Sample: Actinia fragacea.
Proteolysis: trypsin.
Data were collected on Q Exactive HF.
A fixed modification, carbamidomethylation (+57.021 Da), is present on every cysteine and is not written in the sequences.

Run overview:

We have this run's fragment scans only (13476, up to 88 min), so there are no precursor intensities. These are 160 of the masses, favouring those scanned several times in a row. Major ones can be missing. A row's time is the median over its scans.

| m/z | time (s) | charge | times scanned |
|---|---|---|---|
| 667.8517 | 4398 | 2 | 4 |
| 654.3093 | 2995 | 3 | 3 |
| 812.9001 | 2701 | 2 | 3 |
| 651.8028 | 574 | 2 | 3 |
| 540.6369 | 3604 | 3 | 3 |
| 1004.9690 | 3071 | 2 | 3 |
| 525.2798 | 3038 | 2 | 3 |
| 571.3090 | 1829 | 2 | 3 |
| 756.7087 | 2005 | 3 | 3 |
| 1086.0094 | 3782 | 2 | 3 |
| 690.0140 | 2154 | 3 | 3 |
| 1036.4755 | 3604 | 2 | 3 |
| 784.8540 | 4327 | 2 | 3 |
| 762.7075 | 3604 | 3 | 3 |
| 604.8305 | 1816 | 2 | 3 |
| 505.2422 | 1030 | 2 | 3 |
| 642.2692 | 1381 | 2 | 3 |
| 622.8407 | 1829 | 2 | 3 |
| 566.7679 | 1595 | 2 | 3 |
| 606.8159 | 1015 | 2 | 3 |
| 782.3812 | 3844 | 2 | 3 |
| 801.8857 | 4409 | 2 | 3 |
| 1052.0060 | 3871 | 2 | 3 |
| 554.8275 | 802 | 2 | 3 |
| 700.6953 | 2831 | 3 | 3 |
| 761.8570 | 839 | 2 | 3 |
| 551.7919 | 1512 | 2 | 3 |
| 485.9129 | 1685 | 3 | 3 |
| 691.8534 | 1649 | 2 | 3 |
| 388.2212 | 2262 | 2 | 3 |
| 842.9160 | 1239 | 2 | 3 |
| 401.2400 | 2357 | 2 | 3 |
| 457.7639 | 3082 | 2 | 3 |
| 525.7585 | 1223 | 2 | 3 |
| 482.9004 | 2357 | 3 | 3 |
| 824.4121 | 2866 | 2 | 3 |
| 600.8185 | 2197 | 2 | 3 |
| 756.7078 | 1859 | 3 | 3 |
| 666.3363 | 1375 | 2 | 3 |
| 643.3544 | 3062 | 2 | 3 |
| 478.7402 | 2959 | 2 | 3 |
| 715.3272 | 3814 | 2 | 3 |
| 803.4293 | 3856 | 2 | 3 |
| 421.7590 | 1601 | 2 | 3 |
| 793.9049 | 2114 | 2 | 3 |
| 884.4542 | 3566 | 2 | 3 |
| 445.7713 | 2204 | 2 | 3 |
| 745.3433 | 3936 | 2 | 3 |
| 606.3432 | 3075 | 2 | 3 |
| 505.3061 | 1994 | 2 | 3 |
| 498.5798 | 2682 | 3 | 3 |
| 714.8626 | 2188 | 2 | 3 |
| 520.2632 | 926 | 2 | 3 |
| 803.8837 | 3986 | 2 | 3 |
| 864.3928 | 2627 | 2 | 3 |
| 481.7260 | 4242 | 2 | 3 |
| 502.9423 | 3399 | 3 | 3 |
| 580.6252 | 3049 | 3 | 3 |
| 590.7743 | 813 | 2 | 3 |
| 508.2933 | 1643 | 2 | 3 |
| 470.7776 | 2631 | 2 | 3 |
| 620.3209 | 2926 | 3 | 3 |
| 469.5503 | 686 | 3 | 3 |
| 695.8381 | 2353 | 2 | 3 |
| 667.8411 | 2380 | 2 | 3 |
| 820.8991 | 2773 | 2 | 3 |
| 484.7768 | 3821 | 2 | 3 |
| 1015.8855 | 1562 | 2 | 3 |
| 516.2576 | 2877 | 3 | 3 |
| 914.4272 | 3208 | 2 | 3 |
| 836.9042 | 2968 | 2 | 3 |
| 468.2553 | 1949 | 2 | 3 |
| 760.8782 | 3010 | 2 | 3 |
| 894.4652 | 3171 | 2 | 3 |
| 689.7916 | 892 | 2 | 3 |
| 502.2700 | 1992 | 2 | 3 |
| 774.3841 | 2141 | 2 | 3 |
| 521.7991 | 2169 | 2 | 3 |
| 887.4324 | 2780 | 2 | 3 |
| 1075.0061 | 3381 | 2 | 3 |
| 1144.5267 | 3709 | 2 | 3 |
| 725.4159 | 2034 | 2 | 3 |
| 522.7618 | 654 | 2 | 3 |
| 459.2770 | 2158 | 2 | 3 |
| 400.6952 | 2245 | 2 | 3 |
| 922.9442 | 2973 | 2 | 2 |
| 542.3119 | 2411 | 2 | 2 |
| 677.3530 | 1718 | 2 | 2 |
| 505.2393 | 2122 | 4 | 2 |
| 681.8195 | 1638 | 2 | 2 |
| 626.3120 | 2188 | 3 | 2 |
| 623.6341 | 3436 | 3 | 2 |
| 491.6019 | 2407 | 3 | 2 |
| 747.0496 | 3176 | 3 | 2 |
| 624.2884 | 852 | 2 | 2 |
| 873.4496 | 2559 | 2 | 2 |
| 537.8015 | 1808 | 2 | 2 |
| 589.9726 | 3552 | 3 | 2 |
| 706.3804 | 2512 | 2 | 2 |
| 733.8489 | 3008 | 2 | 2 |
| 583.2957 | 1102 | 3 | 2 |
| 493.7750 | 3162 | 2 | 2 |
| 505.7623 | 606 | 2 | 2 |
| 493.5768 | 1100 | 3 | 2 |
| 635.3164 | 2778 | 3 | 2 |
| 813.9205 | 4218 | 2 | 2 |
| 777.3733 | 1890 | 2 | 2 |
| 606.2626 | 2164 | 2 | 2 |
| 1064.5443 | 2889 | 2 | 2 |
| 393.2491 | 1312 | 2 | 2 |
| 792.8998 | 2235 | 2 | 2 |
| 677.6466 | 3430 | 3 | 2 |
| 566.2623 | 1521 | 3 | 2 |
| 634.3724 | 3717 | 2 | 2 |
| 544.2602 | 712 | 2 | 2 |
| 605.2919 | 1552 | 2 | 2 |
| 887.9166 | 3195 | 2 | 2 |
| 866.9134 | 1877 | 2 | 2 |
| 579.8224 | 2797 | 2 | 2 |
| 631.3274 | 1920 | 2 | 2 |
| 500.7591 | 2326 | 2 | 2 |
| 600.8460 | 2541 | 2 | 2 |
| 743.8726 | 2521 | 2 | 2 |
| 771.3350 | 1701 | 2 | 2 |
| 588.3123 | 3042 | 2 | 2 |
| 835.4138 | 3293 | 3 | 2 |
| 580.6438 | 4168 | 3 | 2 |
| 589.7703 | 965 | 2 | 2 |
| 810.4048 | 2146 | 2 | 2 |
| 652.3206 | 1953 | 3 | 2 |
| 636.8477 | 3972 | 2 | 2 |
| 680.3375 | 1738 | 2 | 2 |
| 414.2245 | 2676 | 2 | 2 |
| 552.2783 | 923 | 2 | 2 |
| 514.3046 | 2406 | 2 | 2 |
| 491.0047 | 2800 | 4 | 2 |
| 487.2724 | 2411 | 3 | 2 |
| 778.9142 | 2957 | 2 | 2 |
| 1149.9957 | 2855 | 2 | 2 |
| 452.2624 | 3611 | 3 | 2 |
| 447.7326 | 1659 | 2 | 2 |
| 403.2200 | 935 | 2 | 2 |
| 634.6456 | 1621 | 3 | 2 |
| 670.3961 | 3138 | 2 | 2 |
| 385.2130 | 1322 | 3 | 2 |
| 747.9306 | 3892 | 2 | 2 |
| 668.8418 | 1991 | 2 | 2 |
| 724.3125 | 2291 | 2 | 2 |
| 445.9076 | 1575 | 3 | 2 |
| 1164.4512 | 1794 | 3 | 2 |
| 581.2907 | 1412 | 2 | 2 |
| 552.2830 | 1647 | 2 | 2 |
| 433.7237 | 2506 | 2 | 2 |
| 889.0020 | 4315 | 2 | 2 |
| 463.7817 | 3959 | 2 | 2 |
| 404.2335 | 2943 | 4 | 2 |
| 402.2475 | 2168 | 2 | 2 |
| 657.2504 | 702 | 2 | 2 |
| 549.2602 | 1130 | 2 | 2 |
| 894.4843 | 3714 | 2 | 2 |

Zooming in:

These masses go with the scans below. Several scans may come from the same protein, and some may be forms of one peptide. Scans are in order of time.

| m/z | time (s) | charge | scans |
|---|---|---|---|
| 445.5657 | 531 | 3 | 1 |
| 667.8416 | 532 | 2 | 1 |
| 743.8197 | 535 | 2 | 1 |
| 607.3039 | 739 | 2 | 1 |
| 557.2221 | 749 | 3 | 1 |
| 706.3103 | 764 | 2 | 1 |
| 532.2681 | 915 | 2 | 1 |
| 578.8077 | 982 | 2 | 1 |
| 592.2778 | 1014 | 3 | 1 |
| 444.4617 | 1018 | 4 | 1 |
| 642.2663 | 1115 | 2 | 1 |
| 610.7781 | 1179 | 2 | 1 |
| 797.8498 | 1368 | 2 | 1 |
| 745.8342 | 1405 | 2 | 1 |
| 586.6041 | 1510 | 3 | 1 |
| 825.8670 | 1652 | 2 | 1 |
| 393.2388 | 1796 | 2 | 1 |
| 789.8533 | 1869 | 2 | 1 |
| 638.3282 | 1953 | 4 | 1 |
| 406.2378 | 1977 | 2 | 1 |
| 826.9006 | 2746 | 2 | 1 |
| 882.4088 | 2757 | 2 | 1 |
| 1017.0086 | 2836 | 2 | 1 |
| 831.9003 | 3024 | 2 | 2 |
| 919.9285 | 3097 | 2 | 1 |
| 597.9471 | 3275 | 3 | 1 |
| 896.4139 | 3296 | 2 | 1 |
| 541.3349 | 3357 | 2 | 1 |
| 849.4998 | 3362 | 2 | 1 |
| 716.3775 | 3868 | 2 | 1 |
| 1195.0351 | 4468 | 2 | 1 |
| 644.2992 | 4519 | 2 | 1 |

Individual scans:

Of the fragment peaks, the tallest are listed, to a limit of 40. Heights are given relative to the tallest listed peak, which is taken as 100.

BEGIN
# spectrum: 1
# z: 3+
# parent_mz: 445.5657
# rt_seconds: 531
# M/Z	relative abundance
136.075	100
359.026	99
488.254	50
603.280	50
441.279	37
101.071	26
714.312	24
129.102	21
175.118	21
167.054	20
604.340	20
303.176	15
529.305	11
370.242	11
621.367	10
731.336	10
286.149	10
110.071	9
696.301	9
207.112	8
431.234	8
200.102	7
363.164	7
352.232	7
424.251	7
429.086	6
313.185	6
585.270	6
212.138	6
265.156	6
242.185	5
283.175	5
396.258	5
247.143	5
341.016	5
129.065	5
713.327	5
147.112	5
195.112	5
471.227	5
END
Ion assignments: 175.118 (y1), 303.176 (y2), 431.234 (y3), 488.254 (y4), 603.280 (y5), 731.336 (y6), 242.185 (b2), 370.242 (b3), 441.279 (b4), 604.340 (b5), 286.149 (y2-NH3), 471.227 (y4-NH3), 585.270 (y5-H2O), 713.327 (y6-H2O), 714.312 (y6-NH3), 352.232 (b3-H2O), 424.251 (b4-NH3), 212.138 (b4-H2O++), 200.102 (int(QA)), 313.185 (int(LQA)), 363.164 (int(QAY)), 101.071 (immonium Q), 136.075 (immonium Y)
Assignment: KLQAYQDGQQR - 99%
Source protein: Rootletin-like isoform X2 (LOC116290534, A0A6P8HLA1, Actinia tenebrosa)

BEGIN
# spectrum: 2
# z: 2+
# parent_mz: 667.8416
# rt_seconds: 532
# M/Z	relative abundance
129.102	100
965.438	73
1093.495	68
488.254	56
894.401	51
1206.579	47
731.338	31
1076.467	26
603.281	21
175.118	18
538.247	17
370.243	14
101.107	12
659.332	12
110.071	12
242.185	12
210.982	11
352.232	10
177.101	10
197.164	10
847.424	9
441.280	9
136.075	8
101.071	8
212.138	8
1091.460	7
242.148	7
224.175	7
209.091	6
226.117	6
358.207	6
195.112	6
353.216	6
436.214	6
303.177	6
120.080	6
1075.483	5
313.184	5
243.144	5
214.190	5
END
Same neutral mass as scan 1, in a different charge state and at about the same time. The peaks in common include that scan's b2, b3, b4, y1, y2, y4, y5 and y6.
Ion assignments: 175.118 (y1), 303.177 (y2), 488.254 (y4), 603.281 (y5), 731.338 (y6), 894.401 (y7), 965.438 (y8), 1093.495 (y9), 1206.579 (y10), 242.185 (b2), 370.243 (b3), 441.280 (b4), 847.424 (b7), 1075.483 (y9-H2O), 1076.467 (y9-NH3), 538.247 (y9-H2O++), 224.175 (b2-H2O), 352.232 (b3-H2O), 353.216 (b3-NH3), 101.107 (a1), 214.190 (a2), 659.332 (precursor-NH3++), 242.148 (int(LQ)), 313.184 (int(LQA)), 101.071 (immonium Q), 136.075 (immonium Y)
Assignment: KLQAYQDGQQR - 99%
Source protein: Rootletin-like isoform X2 (LOC116290534, A0A6P8HLA1, Actinia tenebrosa)

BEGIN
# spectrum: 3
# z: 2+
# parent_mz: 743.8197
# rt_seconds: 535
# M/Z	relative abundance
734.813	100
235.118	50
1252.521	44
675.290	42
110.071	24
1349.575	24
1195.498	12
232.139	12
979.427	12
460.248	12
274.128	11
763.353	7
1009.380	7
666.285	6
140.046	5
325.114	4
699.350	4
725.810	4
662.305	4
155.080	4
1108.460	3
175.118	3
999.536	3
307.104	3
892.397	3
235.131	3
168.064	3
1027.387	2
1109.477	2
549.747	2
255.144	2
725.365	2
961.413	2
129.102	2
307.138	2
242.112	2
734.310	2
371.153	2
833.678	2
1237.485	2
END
Ion assignments: 175.118 (y1), 232.139 (y2), 460.248 (y4), 662.305 (y6), 763.353 (y7), 892.397 (y8), 979.427 (y9), 1108.460 (y10), 1195.498 (y11), 1252.521 (y12), 1349.575 (y13), 675.290 (y13++), 235.118 (b2), 1027.387 (b10), 961.413 (y9-H2O), 666.285 (y13-H2O++), 274.128 (b3-H2O), 1009.380 (b10-H2O), 1237.485 (b12-H2O), 734.813 (precursor-H2O++), 155.080 (int(PG)), 242.112 (int(PGS)), 371.153 (int(PGSE)), 110.071 (immonium H)
Assignment: HPGSESETSDVEGR - 90%
Source protein: Protein HID1-like (LOC116308631, A0A6P8J5J1, Actinia tenebrosa)

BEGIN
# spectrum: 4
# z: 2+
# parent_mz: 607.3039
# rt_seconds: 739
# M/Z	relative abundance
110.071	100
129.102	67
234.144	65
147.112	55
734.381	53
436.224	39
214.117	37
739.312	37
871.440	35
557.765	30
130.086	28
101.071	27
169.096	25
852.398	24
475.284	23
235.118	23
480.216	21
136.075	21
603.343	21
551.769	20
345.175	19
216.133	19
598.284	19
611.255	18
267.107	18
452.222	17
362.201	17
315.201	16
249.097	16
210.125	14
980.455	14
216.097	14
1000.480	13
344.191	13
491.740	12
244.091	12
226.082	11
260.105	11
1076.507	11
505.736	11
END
Ion assignments: 147.112 (y1), 234.144 (y2), 362.201 (y3), 475.284 (y4), 603.343 (y5), 734.381 (y6), 871.440 (y7), 436.224 (y7++), 1000.480 (y8), 557.765 (y9++), 214.117 (b2), 480.216 (b4), 611.255 (b5), 739.312 (b6), 852.398 (b7), 980.455 (b8), 129.102 (y1-H2O), 130.086 (y1-NH3), 216.133 (y2-H2O), 344.191 (y3-H2O), 345.175 (y3-NH3), 491.740 (y8-H2O++), 452.222 (a4), 216.097 (int(QS)), 226.082 (int(NE-H2O)), 244.091 (int(NE)), 249.097 (int(EH-H2O)), 260.105 (int(MQ)), 267.107 (int(EH)), 101.071 (immonium Q), 110.071 (immonium H)
Assignment: VNEHMQLQSK - 99%
Source protein: Rootletin-like isoform X2 (LOC116290534, A0A6P8HLA1, Actinia tenebrosa)

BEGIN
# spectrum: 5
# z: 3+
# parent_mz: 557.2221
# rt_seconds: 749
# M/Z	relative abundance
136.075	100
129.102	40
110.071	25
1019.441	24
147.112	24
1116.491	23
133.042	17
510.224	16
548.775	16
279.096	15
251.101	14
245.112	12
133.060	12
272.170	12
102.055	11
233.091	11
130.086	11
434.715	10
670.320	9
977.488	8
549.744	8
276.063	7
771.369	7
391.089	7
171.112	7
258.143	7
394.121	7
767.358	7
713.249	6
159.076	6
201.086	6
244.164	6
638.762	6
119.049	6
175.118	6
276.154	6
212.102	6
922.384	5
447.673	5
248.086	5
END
Ion assignments: 147.112 (y1), 276.154 (y2), 922.384 (y7), 1019.441 (y8), 510.224 (y8++), 1116.491 (y9), 638.762 (y10++), 279.096 (b2), 394.121 (b3), 129.102 (y1-H2O), 130.086 (y1-NH3), 258.143 (y2-H2O), 549.744 (y9-H2O++), 251.101 (a2), 276.063 (int(DC)), 391.089 (int(DDC)), 713.249 (int(PPCEND)), 102.055 (immonium E), 133.042 (immonium C(cam)), 136.075 (immonium Y)
Assignment: YDDCPPCENDKEK - 99%
Source protein: Uncharacterized protein LOC116307658 (LOC116307658, A0A6P8J2H8, Actinia tenebrosa)

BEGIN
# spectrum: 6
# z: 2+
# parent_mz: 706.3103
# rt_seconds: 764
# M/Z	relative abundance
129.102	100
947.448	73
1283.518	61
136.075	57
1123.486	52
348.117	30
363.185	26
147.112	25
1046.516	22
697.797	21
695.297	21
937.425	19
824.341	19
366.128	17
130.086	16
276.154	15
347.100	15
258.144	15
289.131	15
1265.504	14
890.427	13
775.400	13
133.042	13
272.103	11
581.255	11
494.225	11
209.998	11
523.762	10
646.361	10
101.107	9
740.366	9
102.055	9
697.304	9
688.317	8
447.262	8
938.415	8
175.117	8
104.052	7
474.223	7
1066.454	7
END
Ion assignments: 147.112 (y1), 276.154 (y2), 363.185 (y3), 494.225 (y4), 581.255 (y5), 695.297 (y6), 824.341 (y7), 937.425 (y8), 1123.486 (y10), 1283.518 (y11), 289.131 (b2), 1265.504 (b11), 129.102 (y1-H2O), 130.086 (y1-NH3), 258.144 (y2-H2O), 272.103 (b2-NH3), 101.107 (a1), 697.304 (precursor-H2O++), 697.797 (precursor-NH3++), 347.100 (int(CGE)), 102.055 (immonium E), 104.052 (immonium M), 133.042 (immonium C(cam))
Assignment: KCGELENSMSEK - 99%
Source protein: Rootletin-like isoform X2 (LOC116290534, A0A6P8HLA1, Actinia tenebrosa)

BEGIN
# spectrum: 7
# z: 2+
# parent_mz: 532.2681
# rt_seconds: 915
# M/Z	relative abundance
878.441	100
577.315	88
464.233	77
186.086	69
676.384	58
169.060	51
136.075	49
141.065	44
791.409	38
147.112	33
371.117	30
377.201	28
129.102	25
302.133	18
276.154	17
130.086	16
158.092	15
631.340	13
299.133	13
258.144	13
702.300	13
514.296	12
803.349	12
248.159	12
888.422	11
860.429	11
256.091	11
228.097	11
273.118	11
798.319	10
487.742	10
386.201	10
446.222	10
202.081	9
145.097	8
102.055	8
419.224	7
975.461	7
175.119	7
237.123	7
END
Ion assignments: 147.112 (y1), 276.154 (y2), 377.201 (y3), 464.233 (y4), 577.315 (y5), 676.384 (y6), 791.409 (y7), 878.441 (y8), 186.086 (b2), 273.118 (b3), 129.102 (y1-H2O), 130.086 (y1-NH3), 258.144 (y2-H2O), 446.222 (y4-H2O), 860.429 (y8-H2O), 975.461 (y9-NH3), 487.742 (y9-H2O++), 169.060 (b2-NH3), 256.091 (b3-NH3), 371.117 (b4-NH3), 158.092 (a2), 202.081 (int(NS)), 102.055 (immonium E)
Assignment: ANSDVLSTEK - 99%
Source protein: Rootletin-like isoform X2 (LOC116290534, A0A6P8HLA1, Actinia tenebrosa)
Further peaks fit a co-eluting peptide: ATEREDTYENQIK (3+, m/z 532.92): 302.133 (b3), 631.340 (y5), 702.300 (b6), 803.349 (b7)

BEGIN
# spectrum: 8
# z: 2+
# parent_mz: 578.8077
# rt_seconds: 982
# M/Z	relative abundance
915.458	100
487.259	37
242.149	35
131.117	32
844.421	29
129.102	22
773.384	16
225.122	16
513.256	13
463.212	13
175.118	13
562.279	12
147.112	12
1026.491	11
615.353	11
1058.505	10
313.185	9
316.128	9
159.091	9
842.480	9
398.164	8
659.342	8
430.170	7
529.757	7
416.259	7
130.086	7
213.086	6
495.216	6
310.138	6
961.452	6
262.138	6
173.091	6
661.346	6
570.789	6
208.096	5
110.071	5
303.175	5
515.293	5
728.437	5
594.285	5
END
Ion assignments: 175.118 (y1), 303.175 (y2), 416.259 (y3), 659.342 (y5), 773.384 (y6), 844.421 (y7), 915.458 (y8), 242.149 (b2), 313.185 (b3), 1026.491 (y9-NH3), 513.256 (y9-H2O++), 225.122 (b2-NH3)
Assignment: LQAANNELQR - 99%
Source protein: Rootletin-like isoform X2 (LOC116290534, A0A6P8HLA1, Actinia tenebrosa)

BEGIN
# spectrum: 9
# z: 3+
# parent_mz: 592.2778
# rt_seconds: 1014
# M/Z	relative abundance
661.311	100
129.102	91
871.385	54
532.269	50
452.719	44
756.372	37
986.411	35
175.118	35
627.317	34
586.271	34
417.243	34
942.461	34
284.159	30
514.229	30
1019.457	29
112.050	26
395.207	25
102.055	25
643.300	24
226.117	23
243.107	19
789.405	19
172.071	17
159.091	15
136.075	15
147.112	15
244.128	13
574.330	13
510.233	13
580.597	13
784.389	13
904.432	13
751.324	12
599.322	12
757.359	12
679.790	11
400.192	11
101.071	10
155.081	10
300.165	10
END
Ion assignments: 175.118 (y1), 417.243 (y3), 532.269 (y4), 661.311 (y5), 789.405 (y6), 395.207 (y6++), 904.432 (y7), 452.719 (y7++), 1019.457 (y8), 510.233 (y8++), 400.192 (b3), 514.229 (b4), 627.317 (b5), 871.385 (b7), 986.411 (b8), 679.790 (b11++), 643.300 (y5-H2O), 101.071 (a1), 599.322 (a5), 586.271 (precursor-H2O+++), 244.128 (int(DK)), 102.055 (immonium E)
Assignment: QRDNLEDDKEDLER - 99%
Source protein: Rootletin-like isoform X2 (LOC116290534, A0A6P8HLA1, Actinia tenebrosa)

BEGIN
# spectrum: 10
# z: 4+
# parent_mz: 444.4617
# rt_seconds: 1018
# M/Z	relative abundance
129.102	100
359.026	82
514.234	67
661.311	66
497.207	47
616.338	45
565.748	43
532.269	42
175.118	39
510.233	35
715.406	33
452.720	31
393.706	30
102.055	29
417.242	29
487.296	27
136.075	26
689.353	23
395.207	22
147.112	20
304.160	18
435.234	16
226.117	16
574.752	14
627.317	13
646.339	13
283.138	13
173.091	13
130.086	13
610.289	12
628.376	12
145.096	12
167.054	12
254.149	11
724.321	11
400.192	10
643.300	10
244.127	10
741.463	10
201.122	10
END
The same neutral mass as scan 9, at another charge and at about the same time. Shared peaks include scan 9's b5, y1, y3, y4, y5, y6++, y7++ and y8++.
Ion assignments: 175.118 (y1), 304.160 (y2), 417.242 (y3), 532.269 (y4), 661.311 (y5), 395.207 (y6++), 452.720 (y7++), 510.233 (y8++), 574.752 (y9++), 400.192 (b3), 514.234 (b4), 627.317 (b5), 643.300 (y5-H2O), 565.748 (y9-H2O++), 497.207 (b4-NH3), 610.289 (b5-NH3), 244.127 (int(DK)), 102.055 (immonium E)
Assignment: QRDNLEDDKEDLER - 99%
Source protein: Rootletin-like isoform X2 (LOC116290534, A0A6P8HLA1, Actinia tenebrosa)

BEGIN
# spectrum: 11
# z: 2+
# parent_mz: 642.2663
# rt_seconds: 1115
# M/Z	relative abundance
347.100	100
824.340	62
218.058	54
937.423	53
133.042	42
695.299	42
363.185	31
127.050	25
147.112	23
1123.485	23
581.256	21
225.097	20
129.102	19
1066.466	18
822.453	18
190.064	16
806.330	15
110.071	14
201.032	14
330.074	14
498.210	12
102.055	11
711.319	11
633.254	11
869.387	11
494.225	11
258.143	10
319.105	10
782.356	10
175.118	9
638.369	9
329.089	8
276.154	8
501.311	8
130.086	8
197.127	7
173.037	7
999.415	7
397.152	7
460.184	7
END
Compared with scan 6, the neutral mass is about 128.09 Da lighter. The peaks in common include that scan's y2, y3, y4, y5, y6, y7, y8 and y10.
Ion assignments: 147.112 (y1), 276.154 (y2), 363.185 (y3), 494.225 (y4), 581.256 (y5), 695.299 (y6), 824.340 (y7), 937.423 (y8), 1066.466 (y9), 1123.485 (y10), 218.058 (b2), 347.100 (b3), 460.184 (b4), 129.102 (y1-H2O), 130.086 (y1-NH3), 258.143 (y2-H2O), 806.330 (y7-H2O), 329.089 (b3-H2O), 133.042 (a1), 190.064 (a2), 319.105 (a3), 633.254 (precursor-H2O++), 102.055 (immonium E)
Assignment: CGELENSMSEK - 99%
Source protein: Rootletin-like isoform X2 (LOC116290534, A0A6P8HLA1, Actinia tenebrosa)

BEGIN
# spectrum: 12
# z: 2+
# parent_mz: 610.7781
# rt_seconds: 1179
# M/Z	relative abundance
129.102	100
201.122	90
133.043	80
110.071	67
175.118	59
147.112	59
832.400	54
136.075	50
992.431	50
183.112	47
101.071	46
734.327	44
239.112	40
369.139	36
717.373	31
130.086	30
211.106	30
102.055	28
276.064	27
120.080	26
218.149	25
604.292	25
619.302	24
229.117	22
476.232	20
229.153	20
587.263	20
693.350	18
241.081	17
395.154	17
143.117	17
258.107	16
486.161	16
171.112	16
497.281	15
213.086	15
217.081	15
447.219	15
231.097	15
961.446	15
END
Ion assignments: 147.112 (y1), 218.149 (y2), 476.232 (y4), 604.292 (y5), 717.373 (y6), 832.400 (y7), 992.431 (y8), 229.117 (b2), 129.102 (y1-H2O), 130.086 (y1-NH3), 587.263 (y5-NH3), 211.106 (b2-H2O), 486.161 (b4-H2O), 102.055 (a1), 201.122 (a2), 101.071 (immonium Q), 133.043 (immonium C(cam))
Assignment: EVCDLQEEAK - 99%
Source protein: Uncharacterized protein LOC116307658 (LOC116307658, A0A6P8J2H8, Actinia tenebrosa)

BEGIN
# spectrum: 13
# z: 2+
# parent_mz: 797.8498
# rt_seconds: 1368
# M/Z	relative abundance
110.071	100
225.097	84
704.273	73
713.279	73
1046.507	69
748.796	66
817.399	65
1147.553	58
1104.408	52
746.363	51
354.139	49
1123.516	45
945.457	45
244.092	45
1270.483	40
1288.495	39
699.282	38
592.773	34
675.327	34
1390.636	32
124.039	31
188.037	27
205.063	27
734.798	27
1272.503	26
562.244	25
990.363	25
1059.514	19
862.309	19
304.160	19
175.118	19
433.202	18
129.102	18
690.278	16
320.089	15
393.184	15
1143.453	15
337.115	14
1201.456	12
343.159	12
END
Ion assignments: 175.118 (y1), 304.160 (y2), 433.202 (y3), 562.244 (y4), 675.327 (y5), 746.363 (y6), 817.399 (y7), 945.457 (y8), 1046.507 (y9), 1147.553 (y10), 1390.636 (y12), 205.063 (b2), 320.089 (b3)
Assignment: GM[Oxidation]DQTTQAALEEER - 90%
Source protein: Rootletin-like isoform X2 (LOC116290534, A0A6P8HLA1, Actinia tenebrosa)

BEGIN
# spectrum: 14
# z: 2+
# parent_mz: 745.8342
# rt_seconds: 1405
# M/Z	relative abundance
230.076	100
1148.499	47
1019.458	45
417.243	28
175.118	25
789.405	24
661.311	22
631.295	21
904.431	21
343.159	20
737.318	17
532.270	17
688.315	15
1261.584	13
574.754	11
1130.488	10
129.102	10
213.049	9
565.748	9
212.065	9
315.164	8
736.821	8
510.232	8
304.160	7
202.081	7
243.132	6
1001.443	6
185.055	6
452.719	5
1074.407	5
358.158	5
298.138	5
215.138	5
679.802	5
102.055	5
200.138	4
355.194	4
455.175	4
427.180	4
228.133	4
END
Against scan 9, this peptide measures about 284.16 Da lighter. The peaks in common include that scan's y3, y4, y5, y6, y7, y7++, y8 and y8++. Shifted by that mass: that scan's b4 to 230.076 (b2 here), b5 to 343.159 (b3 here).
Ion assignments: 175.118 (y1), 304.160 (y2), 417.243 (y3), 532.270 (y4), 661.311 (y5), 789.405 (y6), 904.431 (y7), 452.719 (y7++), 1019.458 (y8), 510.232 (y8++), 1148.499 (y9), 574.754 (y9++), 1261.584 (y10), 631.295 (y10++), 688.315 (y11++), 230.076 (b2), 343.159 (b3), 1074.407 (b9), 1001.443 (y8-H2O), 1130.488 (y9-H2O), 565.748 (y9-H2O++), 679.802 (y11-NH3++), 212.065 (b2-H2O), 213.049 (b2-NH3), 455.175 (b4-NH3), 202.081 (a2), 315.164 (a3), 736.821 (precursor-H2O++), 737.318 (precursor-NH3++), 200.138 (int(NL-CO)), 215.138 (int(LE-CO)), 228.133 (int(NL)), 243.132 (int(LE)), 358.158 (int(LED)), 102.055 (immonium E)
Assignment: DNLEDDKEDLER - 99%
Source protein: Rootletin-like isoform X2 (LOC116290534, A0A6P8HLA1, Actinia tenebrosa)

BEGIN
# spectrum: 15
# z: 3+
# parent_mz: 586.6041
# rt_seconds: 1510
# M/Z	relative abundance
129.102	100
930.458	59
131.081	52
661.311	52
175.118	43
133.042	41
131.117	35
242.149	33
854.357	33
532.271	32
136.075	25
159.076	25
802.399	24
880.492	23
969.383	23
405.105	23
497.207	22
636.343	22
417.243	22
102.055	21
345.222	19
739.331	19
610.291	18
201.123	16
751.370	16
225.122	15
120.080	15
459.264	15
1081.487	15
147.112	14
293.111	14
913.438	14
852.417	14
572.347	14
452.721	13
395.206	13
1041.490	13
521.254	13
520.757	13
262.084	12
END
Compared with scan 9, this peptide measures about 17.02 Da lighter. Shared peaks include that scan's y1, y3, y4, y5, y6++ and y7++. Shifted by that mass: that scan's b4 to 497.207, b5 to 610.291, b7 to 854.357, b8 to 969.383.
Ion assignments: 175.118 (y1), 417.243 (y3), 532.271 (y4), 661.311 (y5), 395.206 (y6++), 452.721 (y7++), 497.207 (b4), 610.291 (b5), 739.331 (b6), 854.357 (b7), 969.383 (b8), 102.055 (immonium E)
Assignment: [Gln->pyro-Glu]-QRDNLEDDKEDLER - 99%
Source protein: Rootletin-like isoform X2 (LOC116290534, A0A6P8HLA1, Actinia tenebrosa)
Further peaks fit a co-eluting peptide: SACEDLNDTDFEGRK (3+, m/z 586.25): 147.112 (y1), 159.076 (b2), 636.343 (y5), 751.370 (y6), 852.417 (y7), 1081.487 (y9)

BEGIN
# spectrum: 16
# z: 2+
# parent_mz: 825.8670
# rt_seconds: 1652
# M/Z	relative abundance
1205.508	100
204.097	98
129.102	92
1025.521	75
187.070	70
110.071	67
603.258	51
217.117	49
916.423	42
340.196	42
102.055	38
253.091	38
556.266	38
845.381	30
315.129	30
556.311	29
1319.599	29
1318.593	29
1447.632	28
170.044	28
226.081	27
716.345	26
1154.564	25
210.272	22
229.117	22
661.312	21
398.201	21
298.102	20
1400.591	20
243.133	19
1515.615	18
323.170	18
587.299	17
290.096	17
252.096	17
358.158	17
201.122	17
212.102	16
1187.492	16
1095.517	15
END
Ion assignments: 204.097 (y2), 587.299 (b5), 716.345 (b6), 845.381 (b7), 916.423 (b8), 1205.508 (b11), 603.258 (b11++), 1318.593 (b12), 1447.632 (b13), 187.070 (y2-NH3), 315.129 (y3-H2O), 1187.492 (b11-H2O), 290.096 (int(SSD)), 358.158 (int(DLE)), 102.055 (immonium E), 1319.599 (b12 M+1)
Assignment: LKESEEEASSDLENA - 98%
Source protein: Rootletin-like isoform X2 (LOC116290534, A0A6P8HLA1, Actinia tenebrosa)

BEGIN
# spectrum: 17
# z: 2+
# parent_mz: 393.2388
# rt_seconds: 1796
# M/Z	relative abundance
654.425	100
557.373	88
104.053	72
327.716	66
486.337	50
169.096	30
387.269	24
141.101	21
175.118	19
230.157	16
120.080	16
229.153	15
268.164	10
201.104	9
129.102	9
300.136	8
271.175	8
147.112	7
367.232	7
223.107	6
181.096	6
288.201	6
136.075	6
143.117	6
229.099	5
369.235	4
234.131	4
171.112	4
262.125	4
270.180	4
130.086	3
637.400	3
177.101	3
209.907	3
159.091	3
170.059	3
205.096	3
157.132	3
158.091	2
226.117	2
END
Ion assignments: 175.118 (y1), 387.269 (y3), 486.337 (y4), 557.373 (y5), 229.099 (b2), 300.136 (b3), 158.091 (y1-NH3), 201.104 (a2), 143.117 (int(AV-CO)), 171.112 (int(AV)), 104.053 (immonium M)
Assignment: PMAVIVR - 60%

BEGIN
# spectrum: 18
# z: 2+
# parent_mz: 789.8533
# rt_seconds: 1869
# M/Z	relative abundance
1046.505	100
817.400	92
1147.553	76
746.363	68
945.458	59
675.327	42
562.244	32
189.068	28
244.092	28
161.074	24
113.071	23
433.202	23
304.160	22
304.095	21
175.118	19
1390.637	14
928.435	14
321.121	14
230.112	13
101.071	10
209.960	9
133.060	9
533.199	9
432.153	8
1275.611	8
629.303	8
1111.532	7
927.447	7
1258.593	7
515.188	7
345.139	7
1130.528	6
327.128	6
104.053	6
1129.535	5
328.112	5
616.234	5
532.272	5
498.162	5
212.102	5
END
Compared with scan 13, the neutral mass is about 15.99 Da lighter. Recurring here: scan 13's y4, y5, y6, y7, y8, y9, y10 and y12. Shifted by that mass: scan 13's b2 to 189.068, b3 to 304.095.
Ion assignments: 175.118 (y1), 304.160 (y2), 433.202 (y3), 562.244 (y4), 675.327 (y5), 746.363 (y6), 817.400 (y7), 945.458 (y8), 1046.505 (y9), 1147.553 (y10), 1275.611 (y11), 1390.637 (y12), 189.068 (b2), 304.095 (b3), 432.153 (b4), 533.199 (b5), 927.447 (y8-H2O), 928.435 (y8-NH3), 1129.535 (y10-H2O), 1130.528 (y10-NH3), 1258.593 (y11-NH3), 629.303 (y11-H2O++), 515.188 (b5-H2O), 616.234 (b6-H2O), 161.074 (a2), 212.102 (int(QT-H2O)), 230.112 (int(QT)), 244.092 (int(DQ)), 327.128 (int(DQT-H2O)), 345.139 (int(DQT)), 101.071 (immonium Q), 104.053 (immonium M)
Assignment: GMDQTTQAALEEER - 99%
Source protein: Rootletin-like isoform X2 (LOC116290534, A0A6P8HLA1, Actinia tenebrosa)

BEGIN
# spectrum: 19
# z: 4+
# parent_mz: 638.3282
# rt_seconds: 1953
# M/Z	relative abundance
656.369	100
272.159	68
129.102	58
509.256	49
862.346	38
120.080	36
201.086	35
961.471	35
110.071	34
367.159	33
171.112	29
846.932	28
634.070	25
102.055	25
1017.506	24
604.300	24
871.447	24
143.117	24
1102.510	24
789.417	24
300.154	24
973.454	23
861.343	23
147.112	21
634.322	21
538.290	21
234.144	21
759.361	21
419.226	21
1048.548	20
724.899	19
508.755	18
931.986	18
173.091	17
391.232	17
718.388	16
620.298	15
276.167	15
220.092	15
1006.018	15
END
Ion assignments: none
Assignment: not identified

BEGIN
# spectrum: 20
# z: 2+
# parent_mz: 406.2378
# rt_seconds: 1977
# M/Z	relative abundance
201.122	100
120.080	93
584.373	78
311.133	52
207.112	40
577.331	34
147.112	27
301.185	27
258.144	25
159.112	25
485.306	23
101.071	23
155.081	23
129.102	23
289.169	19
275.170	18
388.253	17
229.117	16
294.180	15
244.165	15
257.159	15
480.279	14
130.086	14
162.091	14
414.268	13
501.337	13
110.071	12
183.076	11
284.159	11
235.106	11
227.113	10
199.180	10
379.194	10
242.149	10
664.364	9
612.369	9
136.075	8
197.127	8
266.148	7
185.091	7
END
Ion assignments: 147.112 (y1), 275.170 (y2), 388.253 (y3), 501.337 (y4), 183.076 (b2), 311.133 (b3), 129.102 (y1-H2O), 130.086 (y1-NH3), 257.159 (y2-H2O), 258.144 (y2-NH3), 612.369 (y5-NH3), 155.081 (a2), 101.071 (immonium Q)
Assignment: [Gln->pyro-Glu]-QAQLIQK - 99%
Source protein: Rootletin-like isoform X2 (LOC116290534, A0A6P8HLA1, Actinia tenebrosa)

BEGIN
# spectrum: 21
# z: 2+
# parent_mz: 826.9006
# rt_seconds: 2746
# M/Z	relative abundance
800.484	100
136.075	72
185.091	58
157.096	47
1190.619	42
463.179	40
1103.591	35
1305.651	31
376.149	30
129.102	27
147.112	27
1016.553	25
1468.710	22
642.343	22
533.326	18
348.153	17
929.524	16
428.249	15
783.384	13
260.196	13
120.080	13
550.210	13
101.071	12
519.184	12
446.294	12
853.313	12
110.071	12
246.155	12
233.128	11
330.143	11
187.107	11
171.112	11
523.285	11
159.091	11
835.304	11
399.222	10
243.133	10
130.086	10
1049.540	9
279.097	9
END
Ion assignments: 147.112 (y1), 260.196 (y2), 446.294 (y4), 533.326 (y5), 800.484 (y8), 929.524 (y9), 1016.553 (y10), 1103.591 (y11), 1190.619 (y12), 1305.651 (y13), 1468.710 (y14), 783.384 (y15++), 185.091 (b2), 348.153 (b3), 463.179 (b4), 550.210 (b5), 853.313 (b8), 129.102 (y1-H2O), 130.086 (y1-NH3), 330.143 (b3-H2O), 835.304 (b8-H2O), 157.096 (a2), 171.112 (int(GL)), 187.107 (int(SV)), 279.097 (int(YD)), 376.149 (int(PYD)), 136.075 (immonium Y)
Assignment: SPYDSSSEPGLSSVIK - 99%
Source protein: Rootletin-like isoform X2 (LOC116290534, A0A6P8HLA1, Actinia tenebrosa)

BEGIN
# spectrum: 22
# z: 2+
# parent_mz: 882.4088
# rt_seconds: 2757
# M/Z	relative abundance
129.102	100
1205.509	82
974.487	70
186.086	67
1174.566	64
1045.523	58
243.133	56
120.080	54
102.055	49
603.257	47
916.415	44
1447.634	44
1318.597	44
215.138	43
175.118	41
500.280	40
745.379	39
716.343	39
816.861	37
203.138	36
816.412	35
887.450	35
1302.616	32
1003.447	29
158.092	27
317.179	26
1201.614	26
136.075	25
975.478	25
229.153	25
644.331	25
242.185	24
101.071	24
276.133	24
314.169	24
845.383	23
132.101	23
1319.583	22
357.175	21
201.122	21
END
Relative to scan 16, the neutral mass is about 113.08 Da heavier. Recurring here: scan 16's b6, b7, b8, b11, b11++, b12 and b13. Shifted by that mass: scan 16's y2 to 317.179 (y3 here).
Ion assignments: 132.101 (y1), 203.138 (y2), 317.179 (y3), 242.185 (b2), 716.343 (b6), 845.383 (b7), 916.415 (b8), 1003.447 (b9), 1205.509 (b11), 603.257 (b11++), 1318.597 (b12), 1447.634 (b13), 816.861 (b15++), 357.175 (int(LEN)), 102.055 (immonium E)
Assignment: LKESEEEASSDLENAL - 99%
Source protein: Rootletin-like isoform X2 (LOC116290534, A0A6P8HLA1, Actinia tenebrosa)

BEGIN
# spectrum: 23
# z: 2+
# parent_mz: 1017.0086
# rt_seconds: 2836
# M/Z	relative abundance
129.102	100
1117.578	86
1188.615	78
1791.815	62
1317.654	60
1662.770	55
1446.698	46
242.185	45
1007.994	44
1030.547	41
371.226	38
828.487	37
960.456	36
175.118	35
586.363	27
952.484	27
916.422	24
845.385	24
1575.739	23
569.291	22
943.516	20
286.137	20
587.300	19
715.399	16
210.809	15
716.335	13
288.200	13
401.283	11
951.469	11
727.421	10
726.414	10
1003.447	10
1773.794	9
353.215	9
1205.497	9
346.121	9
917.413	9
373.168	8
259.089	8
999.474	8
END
Relative to scan 22, this peptide measures about 269.20 Da heavier. Shared peaks include scan 22's b2, b6, b7, b8 and b9.
Ion assignments: 175.118 (y1), 288.200 (y2), 401.283 (y3), 586.363 (y5), 715.399 (y6), 828.487 (y7), 943.516 (y8), 1030.547 (y9), 1117.578 (y10), 1188.615 (y11), 1317.654 (y12), 1446.698 (y13), 1575.739 (y14), 1662.770 (y15), 1791.815 (y16), 960.456 (y17++), 242.185 (b2), 371.226 (b3), 587.300 (b5), 716.335 (b6), 845.385 (b7), 916.422 (b8), 1003.447 (b9), 1773.794 (y16-H2O), 353.215 (b3-H2O), 569.291 (b5-H2O), 1007.994 (precursor-H2O++), 259.089 (int(EE)), 346.121 (int(ESE))
Assignment: LKESEEEASSDLENALIR - 99%
Source protein: Rootletin-like isoform X2 (LOC116290534, A0A6P8HLA1, Actinia tenebrosa)

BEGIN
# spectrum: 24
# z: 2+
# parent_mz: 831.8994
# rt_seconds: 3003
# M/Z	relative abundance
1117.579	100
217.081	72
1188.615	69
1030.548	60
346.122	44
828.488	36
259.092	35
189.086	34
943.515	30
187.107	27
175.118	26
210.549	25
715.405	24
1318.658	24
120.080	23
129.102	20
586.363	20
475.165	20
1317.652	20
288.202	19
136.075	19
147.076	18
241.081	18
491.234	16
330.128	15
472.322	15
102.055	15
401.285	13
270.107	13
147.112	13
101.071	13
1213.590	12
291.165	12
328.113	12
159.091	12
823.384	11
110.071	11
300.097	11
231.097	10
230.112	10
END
Relative to scan 23, the neutral mass is about 370.22 Da lighter. Shared peaks include scan 23's y5, y6, y7, y8, y9, y10, y11 and y12. Shifted by that mass: that scan's b5 to 217.081 (b2 here), b6 to 346.122 (b3 here), b7 to 475.165 (b4 here).
Ion assignments: 175.118 (y1), 288.202 (y2), 401.285 (y3), 472.322 (y4), 586.363 (y5), 715.405 (y6), 828.488 (y7), 943.515 (y8), 1030.548 (y9), 1117.579 (y10), 1188.615 (y11), 1317.652 (y12), 217.081 (b2), 346.122 (b3), 475.165 (b4), 328.113 (b3-H2O), 189.086 (a2), 823.384 (precursor-NH3++), 231.097 (int(EE-CO)), 241.081 (int(EE-H2O)), 259.092 (int(EE)), 330.128 (int(EEA)), 102.055 (immonium E), 1318.658 (y12 M+1)
Assignment: SEEEASSDLENALIR - 99%
Source protein: Rootletin-like isoform X2 (LOC116290534, A0A6P8HLA1, Actinia tenebrosa)

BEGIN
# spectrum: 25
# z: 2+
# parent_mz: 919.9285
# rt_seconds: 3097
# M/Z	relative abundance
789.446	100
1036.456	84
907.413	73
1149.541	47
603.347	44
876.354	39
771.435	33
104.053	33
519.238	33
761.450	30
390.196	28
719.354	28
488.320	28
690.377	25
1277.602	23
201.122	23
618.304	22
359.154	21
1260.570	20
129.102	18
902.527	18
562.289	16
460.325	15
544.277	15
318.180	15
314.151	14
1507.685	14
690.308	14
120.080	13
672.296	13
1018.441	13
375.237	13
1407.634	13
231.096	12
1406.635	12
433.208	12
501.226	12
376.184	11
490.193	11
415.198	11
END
Ion assignments: 390.196 (y3), 519.238 (y4), 618.304 (y5), 719.354 (y6), 907.413 (y8), 1036.456 (y9), 1149.541 (y10), 1277.602 (y11), 1406.635 (y12), 1507.685 (y13), 201.122 (b2), 433.208 (b4), 690.308 (b6), 129.102 (y1-H2O), 501.226 (y4-H2O), 1018.441 (y9-H2O), 1260.570 (y11-NH3), 314.151 (b3-H2O), 415.198 (b4-H2O), 672.296 (b6-H2O), 231.096 (int(TE)), 359.154 (int(TEQ)), 490.193 (int(MTEQ)), 104.053 (immonium M), 1407.634 (y12 M+1)
Assignment: LSMTEQIEGMTVENEK - 99%
Source protein: Rootletin-like isoform X2 (LOC116290534, A0A6P8HLA1, Actinia tenebrosa)

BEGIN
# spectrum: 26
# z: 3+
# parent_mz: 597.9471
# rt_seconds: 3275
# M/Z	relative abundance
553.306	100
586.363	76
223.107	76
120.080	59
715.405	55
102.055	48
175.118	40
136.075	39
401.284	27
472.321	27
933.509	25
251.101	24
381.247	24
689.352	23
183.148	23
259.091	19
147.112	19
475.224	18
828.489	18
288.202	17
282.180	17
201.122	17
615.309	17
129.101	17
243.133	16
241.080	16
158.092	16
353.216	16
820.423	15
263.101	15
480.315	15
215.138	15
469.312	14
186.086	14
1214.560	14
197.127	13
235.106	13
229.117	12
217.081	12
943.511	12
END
Against scan 24, the neutral mass is about 129.04 Da heavier. Recurring here: that scan's y1, y2, y3, y4, y5, y6, y7 and y8.
Ion assignments: 175.118 (y1), 288.202 (y2), 401.284 (y3), 472.321 (y4), 586.363 (y5), 715.405 (y6), 828.489 (y7), 943.511 (y8), 217.081 (b2), 158.092 (y1-NH3), 102.055 (a1)
Assignment: ESEEEASSDLENALIR - 99%
Source protein: Rootletin-like isoform X2 (LOC116290534, A0A6P8HLA1, Actinia tenebrosa)

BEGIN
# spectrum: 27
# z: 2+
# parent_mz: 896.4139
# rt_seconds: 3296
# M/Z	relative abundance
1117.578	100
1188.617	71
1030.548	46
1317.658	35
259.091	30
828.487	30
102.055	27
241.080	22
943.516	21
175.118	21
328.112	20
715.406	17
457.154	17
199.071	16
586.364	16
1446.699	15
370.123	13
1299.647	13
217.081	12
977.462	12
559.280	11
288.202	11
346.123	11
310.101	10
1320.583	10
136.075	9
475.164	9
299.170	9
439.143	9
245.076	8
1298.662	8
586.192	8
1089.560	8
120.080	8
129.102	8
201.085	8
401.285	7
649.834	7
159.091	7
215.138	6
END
Same neutral mass as scan 26, at another charge and at about the same time. Shared peaks include that scan's b2, y1, y2, y3, y5, y6, y7 and y8.
Ion assignments: 175.118 (y1), 288.202 (y2), 401.285 (y3), 586.364 (y5), 715.406 (y6), 828.487 (y7), 943.516 (y8), 1030.548 (y9), 1117.578 (y10), 1188.617 (y11), 1317.658 (y12), 1446.699 (y13), 217.081 (b2), 346.123 (b3), 475.164 (b4), 1299.647 (y12-H2O), 199.071 (b2-H2O), 328.112 (b3-H2O), 457.154 (b4-H2O), 586.192 (b5-H2O), 102.055 (a1), 201.085 (int(EA)), 241.080 (int(EE-H2O)), 259.091 (int(EE)), 299.170 (int(NAL))
Assignment: ESEEEASSDLENALIR - 99%
Source protein: Rootletin-like isoform X2 (LOC116290534, A0A6P8HLA1, Actinia tenebrosa)

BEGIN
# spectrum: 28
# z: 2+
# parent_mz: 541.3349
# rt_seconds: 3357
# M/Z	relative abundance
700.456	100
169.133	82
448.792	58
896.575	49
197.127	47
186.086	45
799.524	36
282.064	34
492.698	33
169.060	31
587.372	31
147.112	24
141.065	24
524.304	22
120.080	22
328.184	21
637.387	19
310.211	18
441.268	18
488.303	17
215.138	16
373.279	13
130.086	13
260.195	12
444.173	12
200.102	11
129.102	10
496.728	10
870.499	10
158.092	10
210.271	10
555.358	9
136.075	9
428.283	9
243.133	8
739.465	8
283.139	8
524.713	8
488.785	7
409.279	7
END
Ion assignments: 147.112 (y1), 260.195 (y2), 373.279 (y3), 488.303 (y4), 587.372 (y5), 700.456 (y6), 799.524 (y7), 896.575 (y8), 448.792 (y8++), 186.086 (b2), 283.139 (b3), 129.102 (y1-H2O), 130.086 (y1-NH3), 169.060 (b2-NH3), 158.092 (a2), 169.133 (int(PV-CO)), 197.127 (int(PV)), 310.211 (int(PVL)), 328.184 (int(LVD)), 409.279 (int(PVLV)), 441.268 (int(LVDL)), 524.304 (int(PVLVD)), 637.387 (int(PVLVDL))
Assignment: ANPVLVDLIK - 99%
Source protein: Glycine-rich RNA-binding protein 10-like (LOC116292892, A0A6P8HU01, Actinia tenebrosa)

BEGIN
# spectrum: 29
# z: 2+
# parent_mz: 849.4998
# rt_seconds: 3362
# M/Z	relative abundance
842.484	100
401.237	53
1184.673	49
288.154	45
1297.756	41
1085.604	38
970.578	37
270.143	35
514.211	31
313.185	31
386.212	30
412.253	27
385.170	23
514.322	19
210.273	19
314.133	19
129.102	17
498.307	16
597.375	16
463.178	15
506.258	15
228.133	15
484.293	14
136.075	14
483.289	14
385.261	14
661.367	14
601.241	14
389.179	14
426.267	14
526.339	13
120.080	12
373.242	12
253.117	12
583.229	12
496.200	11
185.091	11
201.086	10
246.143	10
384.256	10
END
Ion assignments: 386.212 (y4), 842.484 (y8), 970.578 (y9), 1085.604 (y10), 1184.673 (y11), 1297.756 (y12), 288.154 (b3), 401.237 (b4), 514.322 (b5), 270.143 (b3-H2O), 373.242 (a4), 120.080 (immonium F)
Assignment: SSLIIVDKPFIVPGGR - 90%
Source protein: Trehalase (LOC116286713, A0A6P8H9K1, Actinia tenebrosa)

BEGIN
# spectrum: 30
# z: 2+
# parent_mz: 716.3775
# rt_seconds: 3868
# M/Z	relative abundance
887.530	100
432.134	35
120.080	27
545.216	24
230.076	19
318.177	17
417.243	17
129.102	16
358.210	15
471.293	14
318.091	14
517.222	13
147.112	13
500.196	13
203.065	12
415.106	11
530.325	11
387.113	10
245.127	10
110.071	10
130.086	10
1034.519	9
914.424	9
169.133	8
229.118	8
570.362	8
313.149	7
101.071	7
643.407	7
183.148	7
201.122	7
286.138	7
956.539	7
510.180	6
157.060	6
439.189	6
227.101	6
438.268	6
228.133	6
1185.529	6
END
Ion assignments: 147.112 (y1), 318.177 (y3), 417.243 (y4), 530.325 (y5), 643.407 (y6), 887.530 (y8), 203.065 (b2), 318.091 (b3), 432.134 (b4), 545.216 (b5), 129.102 (y1-H2O), 130.086 (y1-NH3), 415.106 (b4-NH3), 517.222 (a5), 228.133 (int(NI)), 230.076 (int(DN)), 245.127 (int(PF)), 358.210 (int(IPF)), 471.293 (int(IPFL)), 570.362 (int(PFLLV)), 120.080 (immonium F)
Assignment: SDDNIPFLLVGNK - 99%
Source protein: small monomeric GTPase (LOC116306705, A0A6P8IYQ7, Actinia tenebrosa)

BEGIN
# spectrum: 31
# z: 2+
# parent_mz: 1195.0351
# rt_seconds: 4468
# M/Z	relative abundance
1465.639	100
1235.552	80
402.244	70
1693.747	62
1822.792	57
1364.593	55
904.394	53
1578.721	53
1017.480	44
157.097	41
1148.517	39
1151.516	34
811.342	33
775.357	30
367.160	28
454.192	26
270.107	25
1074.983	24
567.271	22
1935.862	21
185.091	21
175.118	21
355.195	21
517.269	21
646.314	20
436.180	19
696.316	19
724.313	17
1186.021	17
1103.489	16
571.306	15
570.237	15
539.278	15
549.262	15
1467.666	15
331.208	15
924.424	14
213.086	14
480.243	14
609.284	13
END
Ion assignments: 175.118 (y1), 331.208 (y3), 402.244 (y4), 517.269 (y5), 646.314 (y6), 775.357 (y7), 904.394 (y8), 1017.480 (y9), 1148.517 (y10), 1235.552 (y11), 1364.593 (y12), 1465.639 (y13), 1578.721 (y14), 1693.747 (y15), 1822.792 (y16), 1935.862 (y17), 1151.516 (y21++), 185.091 (b2), 454.192 (b5), 567.271 (b6), 696.316 (b7), 811.342 (b8), 924.424 (b9), 724.313 (y13-H2O++), 436.180 (b5-H2O), 549.262 (b6-H2O), 1467.666 (b14-H2O), 157.097 (a2), 539.278 (a6), 1186.021 (precursor-H2O++), 213.086 (int(PD)), 270.107 (int(GPD)), 367.160 (int(PGPD)), 480.243 (int(PGPDI)), 570.237 (int(PDIED)), 609.284 (int(PGPDIE))
Assignment: SPGPDIEDLTESMIEEEDAGVR - 99%
Source protein: Rootletin-like isoform X2 (LOC116290534, A0A6P8HLA1, Actinia tenebrosa)

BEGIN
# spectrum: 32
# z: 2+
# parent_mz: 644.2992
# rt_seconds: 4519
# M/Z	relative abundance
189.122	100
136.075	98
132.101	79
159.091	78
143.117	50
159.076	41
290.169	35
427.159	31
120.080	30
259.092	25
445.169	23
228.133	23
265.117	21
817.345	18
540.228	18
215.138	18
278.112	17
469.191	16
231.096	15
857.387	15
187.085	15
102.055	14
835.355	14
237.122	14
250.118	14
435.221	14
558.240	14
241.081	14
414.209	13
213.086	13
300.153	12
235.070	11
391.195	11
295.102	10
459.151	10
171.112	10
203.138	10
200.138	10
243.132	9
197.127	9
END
Ion assignments: 132.101 (y1), 189.122 (y2), 290.169 (y3), 259.092 (b2), 445.169 (b3), 835.355 (b6), 171.112 (y2-H2O), 435.221 (y4-H2O), 241.081 (b2-H2O), 427.159 (b3-H2O), 817.345 (b6-H2O), 102.055 (a1), 231.096 (a2), 159.076 (int(TG)), 200.138 (int(LN-CO)), 228.133 (int(LN)), 237.122 (int(YT-CO)), 250.118 (int(NY-CO)), 265.117 (int(YT)), 278.112 (int(NY)), 391.195 (int(LNY)), 414.209 (int(WLN)), 136.075 (immonium Y), 159.091 (immonium W)
Assignment: EEWLNYYTGL - 99%
Source protein: Calcyphosin-like protein (LOC116299150, A0A6P8ICR7, Actinia tenebrosa)

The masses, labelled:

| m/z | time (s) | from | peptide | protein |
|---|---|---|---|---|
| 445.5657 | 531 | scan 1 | KLQAYQDGQQR | Rootletin-like isoform X2 (A0A6P8HLA1) |
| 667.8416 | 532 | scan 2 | KLQAYQDGQQR | Rootletin-like isoform X2 (A0A6P8HLA1) |
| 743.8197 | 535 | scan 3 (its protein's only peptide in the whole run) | HPGSESETSDVEGR | Protein HID1-like (A0A6P8J5J1) (rests on one peptide) |
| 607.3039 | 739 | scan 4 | VNEHMQLQSK | Rootletin-like isoform X2 (A0A6P8HLA1) |
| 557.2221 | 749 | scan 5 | YDDCPPCENDKEK | Uncharacterized protein LOC116307658 (A0A6P8J2H8) |
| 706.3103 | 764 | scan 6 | KCGELENSMSEK | Rootletin-like isoform X2 (A0A6P8HLA1) |
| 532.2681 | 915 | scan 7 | ANSDVLSTEK | Rootletin-like isoform X2 (A0A6P8HLA1) |
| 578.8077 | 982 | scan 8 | LQAANNELQR | Rootletin-like isoform X2 (A0A6P8HLA1) |
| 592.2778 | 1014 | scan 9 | QRDNLEDDKEDLER | Rootletin-like isoform X2 (A0A6P8HLA1) |
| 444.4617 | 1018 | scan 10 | QRDNLEDDKEDLER | Rootletin-like isoform X2 (A0A6P8HLA1) |
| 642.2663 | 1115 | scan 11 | CGELENSMSEK | Rootletin-like isoform X2 (A0A6P8HLA1) |
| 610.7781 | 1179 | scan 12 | EVCDLQEEAK | Uncharacterized protein LOC116307658 (A0A6P8J2H8) |
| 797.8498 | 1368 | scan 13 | GM[Oxidation]DQTTQAALEEER | Rootletin-like isoform X2 (A0A6P8HLA1) |
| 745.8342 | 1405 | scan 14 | DNLEDDKEDLER | Rootletin-like isoform X2 (A0A6P8HLA1) |
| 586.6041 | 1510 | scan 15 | [Gln->pyro-Glu]-QRDNLEDDKEDLER | Rootletin-like isoform X2 (A0A6P8HLA1) |
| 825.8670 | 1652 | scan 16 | LKESEEEASSDLENA | Rootletin-like isoform X2 (A0A6P8HLA1) |
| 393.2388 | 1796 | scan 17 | PMAVIVR (uncertain) | - |
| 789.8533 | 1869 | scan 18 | GMDQTTQAALEEER | Rootletin-like isoform X2 (A0A6P8HLA1) |
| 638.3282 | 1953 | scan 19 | not assigned | - |
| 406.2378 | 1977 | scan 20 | [Gln->pyro-Glu]-QAQLIQK | Rootletin-like isoform X2 (A0A6P8HLA1) |
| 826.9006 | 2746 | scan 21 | SPYDSSSEPGLSSVIK | Rootletin-like isoform X2 (A0A6P8HLA1) |
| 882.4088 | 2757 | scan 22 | LKESEEEASSDLENAL | Rootletin-like isoform X2 (A0A6P8HLA1) |
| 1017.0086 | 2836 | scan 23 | LKESEEEASSDLENALIR | Rootletin-like isoform X2 (A0A6P8HLA1) |
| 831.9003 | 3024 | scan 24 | SEEEASSDLENALIR | Rootletin-like isoform X2 (A0A6P8HLA1) |
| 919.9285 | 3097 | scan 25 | LSMTEQIEGMTVENEK | Rootletin-like isoform X2 (A0A6P8HLA1) |
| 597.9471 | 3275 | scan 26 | ESEEEASSDLENALIR | Rootletin-like isoform X2 (A0A6P8HLA1) |
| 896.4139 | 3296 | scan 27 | ESEEEASSDLENALIR | Rootletin-like isoform X2 (A0A6P8HLA1) |
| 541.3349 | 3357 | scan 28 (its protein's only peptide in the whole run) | ANPVLVDLIK | Glycine-rich RNA-binding protein 10-like (A0A6P8HU01) (rests on one peptide) |
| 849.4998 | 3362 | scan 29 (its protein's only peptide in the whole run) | SSLIIVDKPFIVPGGR | Trehalase (A0A6P8H9K1) (rests on one peptide) |
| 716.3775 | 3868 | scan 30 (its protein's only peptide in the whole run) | SDDNIPFLLVGNK | small monomeric GTPase (A0A6P8IYQ7) (rests on one peptide) |
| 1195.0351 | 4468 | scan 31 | SPGPDIEDLTESMIEEEDAGVR | Rootletin-like isoform X2 (A0A6P8HLA1) |
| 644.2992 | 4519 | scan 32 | EEWLNYYTGL | Calcyphosin-like protein (A0A6P8ICR7) |

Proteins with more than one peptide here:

- Scans 1, 2, 4, 6, 7, 8, 9, 10, 11, 13, 14, 15, 16, 18, 20, 21, 22, 23, 24, 25, 26, 27 and 31: 18 peptides of Rootletin-like isoform X2 (LOC116290534, A0A6P8HLA1, Actinia tenebrosa). These scans cover residues 7-22, 167-184, 195-206, 231-248, 368-381, 395-404, 500-521, 625-634 and 642-681 of its 2150 residues.
- Scans 5 and 12: 2 peptides of Uncharacterized protein LOC116307658 (LOC116307658, A0A6P8J2H8, Actinia tenebrosa). These scans cover residues 104-113 and 558-570 of its 613 residues.